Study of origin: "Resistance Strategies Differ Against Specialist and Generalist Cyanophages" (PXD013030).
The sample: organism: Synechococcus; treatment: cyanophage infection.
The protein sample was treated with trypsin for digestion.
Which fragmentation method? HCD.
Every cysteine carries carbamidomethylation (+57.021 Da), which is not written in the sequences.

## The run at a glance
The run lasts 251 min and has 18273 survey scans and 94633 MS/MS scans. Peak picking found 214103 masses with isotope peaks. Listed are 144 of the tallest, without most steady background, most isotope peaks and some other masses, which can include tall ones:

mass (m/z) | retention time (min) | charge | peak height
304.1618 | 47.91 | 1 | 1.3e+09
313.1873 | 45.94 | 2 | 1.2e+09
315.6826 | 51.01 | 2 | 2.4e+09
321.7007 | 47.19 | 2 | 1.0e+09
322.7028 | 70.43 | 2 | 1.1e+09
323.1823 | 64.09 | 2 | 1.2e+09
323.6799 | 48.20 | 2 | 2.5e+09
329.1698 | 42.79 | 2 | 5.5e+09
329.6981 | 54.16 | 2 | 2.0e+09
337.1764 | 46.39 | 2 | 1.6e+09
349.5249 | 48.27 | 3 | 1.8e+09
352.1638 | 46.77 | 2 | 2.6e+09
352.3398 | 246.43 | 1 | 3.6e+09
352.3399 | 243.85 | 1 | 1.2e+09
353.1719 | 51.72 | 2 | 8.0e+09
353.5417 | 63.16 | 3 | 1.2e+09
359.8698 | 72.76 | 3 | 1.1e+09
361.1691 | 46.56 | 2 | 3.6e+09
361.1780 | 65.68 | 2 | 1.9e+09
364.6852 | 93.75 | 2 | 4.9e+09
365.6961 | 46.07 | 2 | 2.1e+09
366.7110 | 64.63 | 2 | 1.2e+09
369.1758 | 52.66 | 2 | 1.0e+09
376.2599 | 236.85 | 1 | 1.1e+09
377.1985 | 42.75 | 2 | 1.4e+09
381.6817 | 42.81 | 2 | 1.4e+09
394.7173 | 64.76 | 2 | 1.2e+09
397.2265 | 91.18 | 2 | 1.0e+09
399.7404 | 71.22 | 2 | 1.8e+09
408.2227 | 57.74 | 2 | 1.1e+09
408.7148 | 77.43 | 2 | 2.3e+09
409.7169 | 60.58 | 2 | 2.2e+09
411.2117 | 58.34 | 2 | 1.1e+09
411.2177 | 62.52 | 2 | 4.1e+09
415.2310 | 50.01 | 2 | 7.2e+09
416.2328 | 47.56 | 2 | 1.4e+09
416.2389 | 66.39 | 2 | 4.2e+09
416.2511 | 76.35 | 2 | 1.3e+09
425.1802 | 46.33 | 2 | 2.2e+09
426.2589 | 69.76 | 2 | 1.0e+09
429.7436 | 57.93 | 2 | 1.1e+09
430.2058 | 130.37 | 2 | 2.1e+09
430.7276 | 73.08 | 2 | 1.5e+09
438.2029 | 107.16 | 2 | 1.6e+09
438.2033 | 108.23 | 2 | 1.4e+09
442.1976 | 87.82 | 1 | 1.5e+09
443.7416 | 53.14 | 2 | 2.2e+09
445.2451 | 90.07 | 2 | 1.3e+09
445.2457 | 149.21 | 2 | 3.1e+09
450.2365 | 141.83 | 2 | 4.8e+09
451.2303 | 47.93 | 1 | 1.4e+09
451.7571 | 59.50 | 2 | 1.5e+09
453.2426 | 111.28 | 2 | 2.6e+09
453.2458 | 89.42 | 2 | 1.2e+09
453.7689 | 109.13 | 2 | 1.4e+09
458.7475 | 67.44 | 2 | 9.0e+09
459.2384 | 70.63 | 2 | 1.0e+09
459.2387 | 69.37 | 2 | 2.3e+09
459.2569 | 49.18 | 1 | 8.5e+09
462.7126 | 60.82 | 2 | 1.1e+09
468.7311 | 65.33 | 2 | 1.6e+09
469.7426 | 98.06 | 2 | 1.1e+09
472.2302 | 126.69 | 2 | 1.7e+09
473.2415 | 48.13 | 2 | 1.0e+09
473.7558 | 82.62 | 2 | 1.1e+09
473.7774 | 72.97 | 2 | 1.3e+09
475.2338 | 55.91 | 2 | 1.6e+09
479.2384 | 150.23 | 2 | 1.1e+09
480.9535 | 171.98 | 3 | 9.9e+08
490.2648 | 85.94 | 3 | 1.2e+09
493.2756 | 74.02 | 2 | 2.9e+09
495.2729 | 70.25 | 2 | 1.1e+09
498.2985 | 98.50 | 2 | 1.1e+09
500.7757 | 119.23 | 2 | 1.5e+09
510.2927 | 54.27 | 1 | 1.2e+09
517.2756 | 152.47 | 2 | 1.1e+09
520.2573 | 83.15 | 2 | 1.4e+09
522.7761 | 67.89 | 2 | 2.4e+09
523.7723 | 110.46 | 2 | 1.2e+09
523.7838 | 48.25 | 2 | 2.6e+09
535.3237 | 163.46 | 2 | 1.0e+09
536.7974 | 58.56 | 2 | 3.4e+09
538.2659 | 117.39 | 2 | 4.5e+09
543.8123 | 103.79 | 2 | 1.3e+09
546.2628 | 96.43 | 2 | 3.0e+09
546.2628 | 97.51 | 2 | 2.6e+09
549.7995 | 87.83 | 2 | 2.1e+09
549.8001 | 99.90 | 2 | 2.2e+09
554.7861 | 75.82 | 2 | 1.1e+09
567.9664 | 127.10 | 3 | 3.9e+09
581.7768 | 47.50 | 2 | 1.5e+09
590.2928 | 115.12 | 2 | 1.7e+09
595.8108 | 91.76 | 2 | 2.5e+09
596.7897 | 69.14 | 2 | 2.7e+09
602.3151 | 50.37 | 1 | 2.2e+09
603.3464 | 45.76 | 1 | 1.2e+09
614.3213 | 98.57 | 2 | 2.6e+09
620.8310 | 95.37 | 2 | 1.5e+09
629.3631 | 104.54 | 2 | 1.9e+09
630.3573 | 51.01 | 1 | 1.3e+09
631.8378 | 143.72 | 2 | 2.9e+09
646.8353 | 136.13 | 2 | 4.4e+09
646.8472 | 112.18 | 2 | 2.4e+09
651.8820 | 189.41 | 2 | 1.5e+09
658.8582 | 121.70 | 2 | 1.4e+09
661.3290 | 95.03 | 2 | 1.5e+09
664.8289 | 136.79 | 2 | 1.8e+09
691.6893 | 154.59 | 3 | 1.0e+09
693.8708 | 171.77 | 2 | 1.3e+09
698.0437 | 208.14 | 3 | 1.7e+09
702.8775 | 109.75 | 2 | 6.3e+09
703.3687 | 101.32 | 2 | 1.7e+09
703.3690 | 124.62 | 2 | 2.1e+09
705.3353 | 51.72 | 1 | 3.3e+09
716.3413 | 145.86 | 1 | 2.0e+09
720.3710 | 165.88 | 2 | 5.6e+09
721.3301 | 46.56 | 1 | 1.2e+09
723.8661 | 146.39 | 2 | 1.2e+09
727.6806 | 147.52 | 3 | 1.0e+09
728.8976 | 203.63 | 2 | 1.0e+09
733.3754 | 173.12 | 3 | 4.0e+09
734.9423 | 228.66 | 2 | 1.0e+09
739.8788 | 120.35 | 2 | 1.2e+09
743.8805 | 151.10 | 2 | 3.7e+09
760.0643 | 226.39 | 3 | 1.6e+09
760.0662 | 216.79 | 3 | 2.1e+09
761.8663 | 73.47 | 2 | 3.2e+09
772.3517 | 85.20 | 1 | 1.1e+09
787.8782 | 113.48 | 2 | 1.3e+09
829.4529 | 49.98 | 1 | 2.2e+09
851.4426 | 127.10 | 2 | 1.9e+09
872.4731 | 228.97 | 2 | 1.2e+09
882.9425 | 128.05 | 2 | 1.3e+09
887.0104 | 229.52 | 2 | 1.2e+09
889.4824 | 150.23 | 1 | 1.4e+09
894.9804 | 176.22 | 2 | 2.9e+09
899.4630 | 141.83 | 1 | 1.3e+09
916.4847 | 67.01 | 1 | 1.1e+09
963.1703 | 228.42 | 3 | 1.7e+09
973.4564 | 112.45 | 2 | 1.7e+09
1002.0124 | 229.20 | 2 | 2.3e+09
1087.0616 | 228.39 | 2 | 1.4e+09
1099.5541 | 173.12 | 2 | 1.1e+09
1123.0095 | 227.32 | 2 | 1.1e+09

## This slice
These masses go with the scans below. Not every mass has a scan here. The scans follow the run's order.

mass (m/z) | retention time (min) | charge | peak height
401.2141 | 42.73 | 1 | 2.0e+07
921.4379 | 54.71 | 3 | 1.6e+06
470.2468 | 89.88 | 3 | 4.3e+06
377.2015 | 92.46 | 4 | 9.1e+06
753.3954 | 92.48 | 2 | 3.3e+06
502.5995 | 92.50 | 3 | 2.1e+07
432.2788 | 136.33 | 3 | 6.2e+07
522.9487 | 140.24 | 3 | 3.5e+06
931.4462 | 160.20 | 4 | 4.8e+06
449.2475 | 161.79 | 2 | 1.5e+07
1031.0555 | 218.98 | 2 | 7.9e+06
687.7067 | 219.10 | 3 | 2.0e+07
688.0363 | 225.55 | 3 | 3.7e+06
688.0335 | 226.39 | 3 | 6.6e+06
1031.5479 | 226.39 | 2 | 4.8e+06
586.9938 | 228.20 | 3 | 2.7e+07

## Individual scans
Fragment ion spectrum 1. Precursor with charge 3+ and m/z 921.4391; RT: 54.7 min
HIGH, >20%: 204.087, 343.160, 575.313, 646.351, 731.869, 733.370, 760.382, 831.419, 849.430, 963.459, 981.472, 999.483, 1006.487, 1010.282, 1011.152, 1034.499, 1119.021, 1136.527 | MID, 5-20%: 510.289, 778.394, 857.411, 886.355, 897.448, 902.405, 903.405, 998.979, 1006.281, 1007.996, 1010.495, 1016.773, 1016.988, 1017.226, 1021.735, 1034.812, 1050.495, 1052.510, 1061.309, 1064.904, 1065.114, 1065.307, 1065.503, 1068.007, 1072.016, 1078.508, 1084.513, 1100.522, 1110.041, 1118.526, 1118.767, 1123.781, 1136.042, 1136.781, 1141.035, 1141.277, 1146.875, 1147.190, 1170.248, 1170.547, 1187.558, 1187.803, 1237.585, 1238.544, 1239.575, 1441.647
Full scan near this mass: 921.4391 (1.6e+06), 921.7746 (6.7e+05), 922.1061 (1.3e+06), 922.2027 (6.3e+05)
Marked peaks: no ion series assigned
Peptide: no reliable match

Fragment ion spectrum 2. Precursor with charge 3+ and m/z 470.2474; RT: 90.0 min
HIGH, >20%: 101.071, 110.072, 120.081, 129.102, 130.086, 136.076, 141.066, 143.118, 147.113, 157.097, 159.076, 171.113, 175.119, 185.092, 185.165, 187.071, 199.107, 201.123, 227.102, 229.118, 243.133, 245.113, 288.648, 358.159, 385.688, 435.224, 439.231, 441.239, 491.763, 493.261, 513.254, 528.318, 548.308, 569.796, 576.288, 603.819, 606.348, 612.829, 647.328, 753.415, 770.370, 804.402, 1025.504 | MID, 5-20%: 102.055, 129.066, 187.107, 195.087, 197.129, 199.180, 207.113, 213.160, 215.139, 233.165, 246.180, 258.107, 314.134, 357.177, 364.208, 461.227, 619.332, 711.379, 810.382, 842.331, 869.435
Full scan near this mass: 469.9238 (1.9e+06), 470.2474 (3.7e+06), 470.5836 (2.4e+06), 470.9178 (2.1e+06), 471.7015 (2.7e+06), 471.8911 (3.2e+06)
Marked peaks:
- E immonium, 102.055
- H immonium, 110.072
- Y immonium, 136.076
- a2+, 157.097
- y1+, 175.119
- b2+, 185.092
- y4++, 288.648
- b3+, 314.134
- y5++, 357.177
- y6++, 385.688
- y7++, 435.224
- y3+, 439.231
- y11+++, 441.239
- y8++, 491.763
- y9++, 548.308
- y4+, 576.288
- y10-H2O++, 603.819
- y10++, 612.829
- y6+, 770.370
- y7+, 869.435
Peptide: SPELLVGHHYTR - 0.99

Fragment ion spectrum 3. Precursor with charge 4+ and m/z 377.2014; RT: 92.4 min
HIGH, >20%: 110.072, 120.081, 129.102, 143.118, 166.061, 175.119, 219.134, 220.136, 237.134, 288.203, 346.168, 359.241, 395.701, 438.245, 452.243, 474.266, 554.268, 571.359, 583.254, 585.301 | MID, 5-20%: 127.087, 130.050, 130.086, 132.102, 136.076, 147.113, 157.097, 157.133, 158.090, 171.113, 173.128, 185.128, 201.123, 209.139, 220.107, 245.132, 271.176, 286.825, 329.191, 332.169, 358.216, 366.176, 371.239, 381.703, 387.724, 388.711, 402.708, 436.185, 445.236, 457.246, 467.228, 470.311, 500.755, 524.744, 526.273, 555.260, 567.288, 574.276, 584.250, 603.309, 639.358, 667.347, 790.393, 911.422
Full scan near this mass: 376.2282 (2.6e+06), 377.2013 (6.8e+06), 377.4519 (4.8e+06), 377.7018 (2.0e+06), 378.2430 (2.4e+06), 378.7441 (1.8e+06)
Marked peaks:
- H immonium, 110.072
- internal AI-CO, 157.133
- y1-NH3+, 158.090
- y1+, 175.119
- internal AI, 185.128
- a2+, 209.139
- b2+, 237.134
- y2-NH3+, 271.176
- y2+, 288.203
- y3+, 359.241
- b3+, 366.176
- b7++, 395.701
- b8++, 452.243
- y4+, 474.266
- b10++, 574.276
- y5-H2O+, 585.301
- y5+, 603.309
- b7+, 790.393
Peptide: VHEGRPNIEDAIR - 0.99

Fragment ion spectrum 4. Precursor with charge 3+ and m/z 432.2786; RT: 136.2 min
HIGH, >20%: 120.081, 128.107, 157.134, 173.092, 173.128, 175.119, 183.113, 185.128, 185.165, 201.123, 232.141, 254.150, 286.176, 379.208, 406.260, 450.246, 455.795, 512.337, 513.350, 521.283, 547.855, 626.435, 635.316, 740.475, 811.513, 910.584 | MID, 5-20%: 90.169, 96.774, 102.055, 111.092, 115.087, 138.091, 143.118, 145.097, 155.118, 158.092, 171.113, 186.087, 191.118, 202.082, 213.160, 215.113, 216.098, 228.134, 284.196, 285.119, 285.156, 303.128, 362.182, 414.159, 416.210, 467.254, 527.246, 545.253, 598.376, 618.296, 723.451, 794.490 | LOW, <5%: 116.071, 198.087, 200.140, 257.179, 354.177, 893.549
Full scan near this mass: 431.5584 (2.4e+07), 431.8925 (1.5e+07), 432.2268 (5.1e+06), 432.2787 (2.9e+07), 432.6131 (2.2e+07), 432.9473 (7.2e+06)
Marked peaks:
- internal VA-CO, 143.118
- internal TA-CO, 145.097
- internal AL-CO, 157.134
- y1-NH3+, 158.092
- internal VA, 171.113
- internal TA, 173.092
- a2+, 173.128
- y1+, 175.119
- b2-H2O+, 183.113
- internal AL, 185.128
- internal LV-CO, 185.165
- internal AN, 186.087
- y3-NH3++, 200.140
- b2+, 201.123
- internal LV, 213.160
- internal NL, 228.134
- b3-H2O+, 254.150
- y4++, 257.179
- internal ALV, 284.196
- internal VAN, 285.156
- internal TAL, 286.176
- y7++, 406.260
- y8++, 455.795
- y9++, 512.337
- y4+, 513.350
- y10++, 547.855
- y11++, 598.376
- y5+, 626.435
- y6-NH3+, 723.451
- y6+, 740.475
- y7-NH3+, 794.490
- y7+, 811.513
- y8-NH3+, 893.549
- y8+, 910.584
Peptide: VTALVANLPIKR - 0.99

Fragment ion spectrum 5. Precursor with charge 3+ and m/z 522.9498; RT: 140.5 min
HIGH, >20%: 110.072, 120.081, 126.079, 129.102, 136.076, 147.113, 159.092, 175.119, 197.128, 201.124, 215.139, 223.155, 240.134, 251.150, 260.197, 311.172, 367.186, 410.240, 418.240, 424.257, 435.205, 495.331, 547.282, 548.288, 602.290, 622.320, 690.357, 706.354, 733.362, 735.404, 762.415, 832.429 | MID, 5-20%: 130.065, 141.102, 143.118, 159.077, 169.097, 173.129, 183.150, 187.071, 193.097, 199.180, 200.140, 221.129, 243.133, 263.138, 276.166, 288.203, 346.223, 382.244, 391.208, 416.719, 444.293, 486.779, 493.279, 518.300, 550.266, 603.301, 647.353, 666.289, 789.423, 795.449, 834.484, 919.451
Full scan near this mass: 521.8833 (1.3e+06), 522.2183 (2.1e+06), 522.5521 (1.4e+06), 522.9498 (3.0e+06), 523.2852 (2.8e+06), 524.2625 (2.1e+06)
Marked peaks:
- H immonium, 110.072
- b2++, 126.079
- W immonium, 159.092
- y1+, 175.119
- a2+, 223.155
- b2+, 251.150
- b3-H2O+, 346.223
- y5++, 367.186
- y6++, 416.719
- y3+, 418.240
- b4+, 493.279
- y4+, 547.282
- b5+, 622.320
- y5+, 733.362
- b6+, 735.404
- y6+, 832.429
Peptide: HILEEIVWEKDR - 0.99

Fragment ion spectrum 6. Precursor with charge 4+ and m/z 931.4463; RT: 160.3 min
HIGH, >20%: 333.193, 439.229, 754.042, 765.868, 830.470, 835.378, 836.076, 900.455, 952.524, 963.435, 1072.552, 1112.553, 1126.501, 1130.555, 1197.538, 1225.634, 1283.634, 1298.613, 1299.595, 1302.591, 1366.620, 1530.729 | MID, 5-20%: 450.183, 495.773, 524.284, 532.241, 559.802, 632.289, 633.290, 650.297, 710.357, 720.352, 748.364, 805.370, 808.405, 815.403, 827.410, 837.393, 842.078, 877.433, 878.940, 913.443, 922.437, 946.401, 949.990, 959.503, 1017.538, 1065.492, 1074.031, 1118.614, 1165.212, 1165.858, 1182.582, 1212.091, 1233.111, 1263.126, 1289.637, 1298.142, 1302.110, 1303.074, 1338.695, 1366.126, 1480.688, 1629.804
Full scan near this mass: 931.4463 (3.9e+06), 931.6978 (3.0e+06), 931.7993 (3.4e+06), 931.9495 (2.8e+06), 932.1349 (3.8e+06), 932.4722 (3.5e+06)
Marked peaks:
- y2+, 333.193
- b9++, 439.229
- b10++, 495.773
- b11++, 524.284
- internal PFDAT, 532.241
- b12++, 559.802
- y5+, 720.352
- b22+++, 754.042
- b23+++, 808.405
- y6+, 835.378
- b24+++, 842.078
- y7-NH3+, 946.401
- y7+, 963.435
- y8+, 1126.501
- b22++, 1130.555
- y31+++, 1165.212
- y9+, 1197.538
- b23++, 1212.091
- b25-NH3++, 1289.637
- b25++, 1298.142
- y23++, 1366.126
- y23++ isotope, 1366.620
Peptide: KVAGATPHDLGAPNERPFDATNYTAYQDCNLWK as its M+2 isotope - 0.85 or KVAGATPHDLGAPN[Deamidated]ERPFDATNYTAYQDCNLWK as its M+1 isotope - 0.05

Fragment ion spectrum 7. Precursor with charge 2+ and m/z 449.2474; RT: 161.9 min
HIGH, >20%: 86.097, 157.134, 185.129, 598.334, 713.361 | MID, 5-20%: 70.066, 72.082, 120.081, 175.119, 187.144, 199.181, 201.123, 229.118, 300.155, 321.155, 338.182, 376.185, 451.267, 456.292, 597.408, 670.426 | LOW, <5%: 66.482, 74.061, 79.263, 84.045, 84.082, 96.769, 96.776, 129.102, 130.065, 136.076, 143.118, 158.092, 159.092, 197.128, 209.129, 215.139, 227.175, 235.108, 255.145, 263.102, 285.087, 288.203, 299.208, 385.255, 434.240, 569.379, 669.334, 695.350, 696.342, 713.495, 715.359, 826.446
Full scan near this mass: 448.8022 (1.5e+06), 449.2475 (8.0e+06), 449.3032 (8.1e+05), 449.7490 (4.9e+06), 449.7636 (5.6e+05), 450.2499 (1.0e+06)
Marked peaks:
- L/I immonium, 86.097
- F immonium, 120.081
- Y immonium, 136.076
- a2+, 157.134
- y1-NH3+, 158.092
- y1+, 175.119
- b2+, 185.129
- internal LD-CO, 201.123
- internal LD, 229.118
- internal DF-CO, 235.108
- internal DF, 263.102
- b3+, 300.155
- y2-NH3+, 321.155
- y2+, 338.182
- internal LDF, 376.185
- y3-NH3+, 434.240
- y3+, 451.267
- y4+, 598.334
- y5-H2O+, 695.350
- y5-NH3+, 696.342
- y5+, 713.361
- y6+, 826.446
Peptide: ALDFLYR - 0.99

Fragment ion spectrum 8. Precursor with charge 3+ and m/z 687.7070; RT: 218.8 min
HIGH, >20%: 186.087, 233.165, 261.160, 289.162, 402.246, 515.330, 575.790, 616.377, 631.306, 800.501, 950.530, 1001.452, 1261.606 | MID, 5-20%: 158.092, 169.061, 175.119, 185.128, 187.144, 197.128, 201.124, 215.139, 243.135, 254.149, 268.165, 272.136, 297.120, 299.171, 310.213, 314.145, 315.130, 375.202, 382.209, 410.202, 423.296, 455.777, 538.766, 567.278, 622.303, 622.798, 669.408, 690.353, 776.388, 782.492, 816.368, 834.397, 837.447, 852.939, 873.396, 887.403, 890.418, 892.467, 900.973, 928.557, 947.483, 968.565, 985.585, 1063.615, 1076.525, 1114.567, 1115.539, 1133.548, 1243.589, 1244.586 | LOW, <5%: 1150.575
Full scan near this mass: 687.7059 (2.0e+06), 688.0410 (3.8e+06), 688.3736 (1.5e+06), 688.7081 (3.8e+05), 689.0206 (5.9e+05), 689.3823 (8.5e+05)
Marked peaks:
- y1-NH3+, 158.092
- y1+, 175.119
- internal IA, 185.128
- internal GQ, 186.087
- internal TL-CO, 187.144
- internal TL-H2O, 197.128
- internal TL, 215.139
- a2+, 233.165
- internal LE, 243.135
- b2+, 261.160
- y3-NH3+, 272.136
- y3+, 289.162
- internal EGQ-H2O, 297.120
- internal GQI, 299.171
- internal EGQ, 315.130
- b3+, 375.202
- y4+, 402.246
- y9-H2O++, 455.777
- y5+, 515.330
- b9++, 538.766
- b10++, 567.278
- y6+, 616.377
- b11-H2O++, 622.303
- b11-NH3++, 622.798
- b11++, 631.306
- y7-H2O+, 669.408
- y8-H2O+, 782.492
- y8+, 800.501
- b7+, 834.397
- y17-NH3++, 892.467
- y17++, 900.973
- y9+, 928.557
- b8+, 947.483
- y10+, 985.585
- b9+, 1076.525
- b10-H2O+, 1115.539
- b10+, 1133.548
- b11-H2O+, 1243.589
- b11-NH3+, 1244.586
- b11+, 1261.606
Peptide: FLNSKEDLEGQIATLLGGR - 0.99

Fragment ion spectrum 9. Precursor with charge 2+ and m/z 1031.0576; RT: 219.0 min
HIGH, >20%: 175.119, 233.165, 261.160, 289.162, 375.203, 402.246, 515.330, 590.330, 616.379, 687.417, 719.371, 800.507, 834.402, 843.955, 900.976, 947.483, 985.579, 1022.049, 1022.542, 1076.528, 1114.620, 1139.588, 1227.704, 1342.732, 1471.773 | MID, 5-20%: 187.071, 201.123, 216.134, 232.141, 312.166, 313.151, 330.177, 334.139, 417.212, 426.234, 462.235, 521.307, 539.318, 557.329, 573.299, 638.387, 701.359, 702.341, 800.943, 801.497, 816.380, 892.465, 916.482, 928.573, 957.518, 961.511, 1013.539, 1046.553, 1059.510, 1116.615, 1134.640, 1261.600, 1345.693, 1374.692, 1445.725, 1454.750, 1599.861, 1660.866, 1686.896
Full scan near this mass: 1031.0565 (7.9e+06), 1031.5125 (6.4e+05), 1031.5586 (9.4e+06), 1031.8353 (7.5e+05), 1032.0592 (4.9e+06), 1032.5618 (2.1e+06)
Same neutral mass as scan 8, in a different charge state and at about the same time. Shared peaks include that scan's b11+, y1+, y3+, y4+, y5+, y6+, y10+ and y17++.
Marked peaks:
- y1+, 175.119
- internal EG, 187.071
- internal SK, 216.134
- y2+, 232.141
- a2+, 233.165
- b2+, 261.160
- y3+, 289.162
- internal NSK-H2O, 312.166
- internal NSK, 330.177
- b3+, 375.203
- y4+, 402.246
- b4+, 462.235
- y5+, 515.330
- b5-NH3+, 573.299
- b5+, 590.330
- y6+, 616.379
- y7+, 687.417
- b6-H2O+, 701.359
- b6-NH3+, 702.341
- b6+, 719.371
- b7+, 834.402
- y16++, 843.955
- y17-NH3++, 892.465
- y17++, 900.976
- b8+, 947.483
- y18++, 957.518
- y10+, 985.579
- p-H2O++, 1022.049
- p-NH3++, 1022.542
- b9+, 1076.528
- y11+, 1114.620
- y12+, 1227.704
- b11+, 1261.600
- y13+, 1342.732
- b12+, 1374.692
- b13+, 1445.725
- y14-NH3+, 1454.750
- y14+, 1471.773
- y15+, 1599.861
- y16+, 1686.896
Peptide: FLNSKEDLEGQIATLLGGR - 0.99

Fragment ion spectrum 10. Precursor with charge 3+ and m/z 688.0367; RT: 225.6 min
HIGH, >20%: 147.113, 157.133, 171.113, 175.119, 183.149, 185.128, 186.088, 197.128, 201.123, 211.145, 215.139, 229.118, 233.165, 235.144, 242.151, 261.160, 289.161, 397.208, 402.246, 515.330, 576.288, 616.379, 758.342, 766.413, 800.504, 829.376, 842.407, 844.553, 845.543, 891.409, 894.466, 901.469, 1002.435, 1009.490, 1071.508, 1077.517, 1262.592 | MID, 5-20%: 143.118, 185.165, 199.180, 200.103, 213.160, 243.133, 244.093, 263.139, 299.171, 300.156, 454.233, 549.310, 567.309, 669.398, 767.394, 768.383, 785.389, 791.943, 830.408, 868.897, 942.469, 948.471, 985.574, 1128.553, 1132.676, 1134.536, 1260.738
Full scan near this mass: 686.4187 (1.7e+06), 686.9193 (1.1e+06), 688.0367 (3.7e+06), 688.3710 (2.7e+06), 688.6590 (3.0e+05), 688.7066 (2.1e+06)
Against scan 9, the neutral mass is about 0.99 Da heavier. The peaks in common include that scan's b2+, y1+, y3+, y4+, y5+, y6+ and y10+. Moved by the same mass, divided by the ion's charge: that scan's b8+ to 948.471, b9+ to 1077.517, b11+ to 1262.592, y17++ to 901.469.
Marked peaks:
- y1+, 175.119
- a2+, 233.165
- b2+, 261.160
- y3+, 289.161
- internal GQI, 299.171
- internal LEG, 300.156
- y4+, 402.246
- y5+, 515.330
- y6+, 616.379
- y7-H2O+, 669.398
- y8+, 800.504
- y17++, 901.469
- b8+, 948.471
- y10+, 985.574
- b9+, 1077.517
- b10+, 1134.536
- b11+, 1262.592
Peptide: FLN[Deamidated]SKEDLEGQIATLLGGR - 0.90

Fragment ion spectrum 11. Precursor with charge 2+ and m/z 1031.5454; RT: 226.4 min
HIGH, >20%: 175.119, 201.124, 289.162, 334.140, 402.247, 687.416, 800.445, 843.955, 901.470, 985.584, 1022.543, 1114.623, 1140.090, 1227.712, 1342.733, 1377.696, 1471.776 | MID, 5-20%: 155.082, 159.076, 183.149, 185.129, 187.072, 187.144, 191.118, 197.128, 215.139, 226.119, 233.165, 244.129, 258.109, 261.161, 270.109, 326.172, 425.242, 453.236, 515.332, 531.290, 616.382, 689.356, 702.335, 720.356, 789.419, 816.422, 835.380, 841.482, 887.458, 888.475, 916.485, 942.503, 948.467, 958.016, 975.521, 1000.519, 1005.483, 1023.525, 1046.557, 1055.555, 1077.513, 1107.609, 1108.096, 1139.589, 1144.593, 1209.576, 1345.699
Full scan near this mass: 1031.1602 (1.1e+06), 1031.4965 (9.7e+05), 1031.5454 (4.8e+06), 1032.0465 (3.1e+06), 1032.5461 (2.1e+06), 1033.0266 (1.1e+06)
The same neutral mass as scan 10, in a different charge state. Shared peaks include scan 10's b9+, y1+, y3+, y4+, y5+, y6+, y10+ and y17++.
Marked peaks:
- internal EG-CO, 159.076
- y1+, 175.119
- internal IA, 185.129
- internal EG, 187.072
- internal TL-CO, 187.144
- internal TL-H2O, 197.128
- internal TL, 215.139
- a2+, 233.165
- b2+, 261.161
- y3+, 289.162
- y4+, 402.247
- y5+, 515.332
- y6+, 616.382
- y7+, 687.416
- b6+, 720.356
- y15++, 800.445
- b7+, 835.380
- y16++, 843.955
- b16++, 887.458
- y17++, 901.470
- b8+, 948.467
- y18++, 958.016
- y10+, 985.584
- p-H2O++, 1022.543
- b9+, 1077.513
- y11+, 1114.623
- y12+, 1227.712
- y13+, 1342.733
- y14+, 1471.776
Peptide: FLN[Deamidated]SKEDLEGQIATLLGGR - 0.99

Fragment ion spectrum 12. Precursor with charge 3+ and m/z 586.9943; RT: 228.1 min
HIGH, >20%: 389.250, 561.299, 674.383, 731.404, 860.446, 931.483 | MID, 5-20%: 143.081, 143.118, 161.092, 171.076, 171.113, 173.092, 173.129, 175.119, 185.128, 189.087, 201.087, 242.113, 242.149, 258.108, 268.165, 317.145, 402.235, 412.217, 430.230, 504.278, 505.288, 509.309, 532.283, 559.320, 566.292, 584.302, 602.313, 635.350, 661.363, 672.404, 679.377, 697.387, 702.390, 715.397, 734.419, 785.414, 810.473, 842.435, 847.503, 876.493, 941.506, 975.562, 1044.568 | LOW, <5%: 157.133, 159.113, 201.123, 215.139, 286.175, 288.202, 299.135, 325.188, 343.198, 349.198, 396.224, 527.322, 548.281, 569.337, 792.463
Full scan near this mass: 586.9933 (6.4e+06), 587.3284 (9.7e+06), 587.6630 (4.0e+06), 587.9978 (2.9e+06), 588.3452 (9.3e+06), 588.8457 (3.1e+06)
Marked peaks:
- internal GI-CO, 143.118
- internal IA-CO, 157.133
- a2+, 161.092
- b2-H2O+, 171.076
- internal GI, 171.113
- internal TA, 173.092
- y1+, 175.119
- internal IA, 185.128
- b2+, 189.087
- internal AE, 201.087
- internal TL, 215.139
- b3-H2O+, 242.113
- internal AGI, 242.149
- internal AEG, 258.108
- internal IAT-H2O, 268.165
- internal IAT, 286.175
- y2+, 288.202
- b4-H2O+, 299.135
- b4+, 317.145
- internal TAGI, 343.198
- y3+, 389.250
- a5+, 402.235
- b5-H2O+, 412.217
- b5+, 430.230
- y4+, 504.278
- y5+, 561.299
- b7-H2O+, 584.302
- b7+, 602.313
- y6+, 674.383
- b8-H2O+, 697.387
- b8+, 715.397
- y7+, 731.404
- b9-H2O+, 810.473
- y8-H2O+, 842.435
- y8+, 860.446
- y9+, 931.483
- y10+, 1044.568
Peptide: STAGIATLLAEGLGDTIR - 0.65 or STAGIATLLAEGLGDTLR - 0.35

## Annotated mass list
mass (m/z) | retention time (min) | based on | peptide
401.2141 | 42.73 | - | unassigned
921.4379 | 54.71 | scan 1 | unassigned
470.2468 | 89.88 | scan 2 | SPELLVGHHYTR
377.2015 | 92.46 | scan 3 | VHEGRPNIEDAIR
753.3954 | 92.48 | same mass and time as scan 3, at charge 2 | VHEGRPNIEDAIR
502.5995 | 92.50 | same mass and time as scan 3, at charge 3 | VHEGRPNIEDAIR
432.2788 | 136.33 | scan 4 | VTALVANLPIKR
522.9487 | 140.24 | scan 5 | HILEEIVWEKDR
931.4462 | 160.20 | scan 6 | KVAGATPHDLGAPNERPFDATNYTAYQDCNLWK as its M+2 isotope
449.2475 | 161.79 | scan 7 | ALDFLYR
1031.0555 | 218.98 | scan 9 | FLNSKEDLEGQIATLLGGR
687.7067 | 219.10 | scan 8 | FLNSKEDLEGQIATLLGGR
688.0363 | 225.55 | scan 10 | FLN[Deamidated]SKEDLEGQIATLLGGR
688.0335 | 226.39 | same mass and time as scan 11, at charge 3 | FLN[Deamidated]SKEDLEGQIATLLGGR
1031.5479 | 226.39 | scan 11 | FLN[Deamidated]SKEDLEGQIATLLGGR
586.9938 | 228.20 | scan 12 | STAGIATLLAEGLGDTIR (I or L uncertain)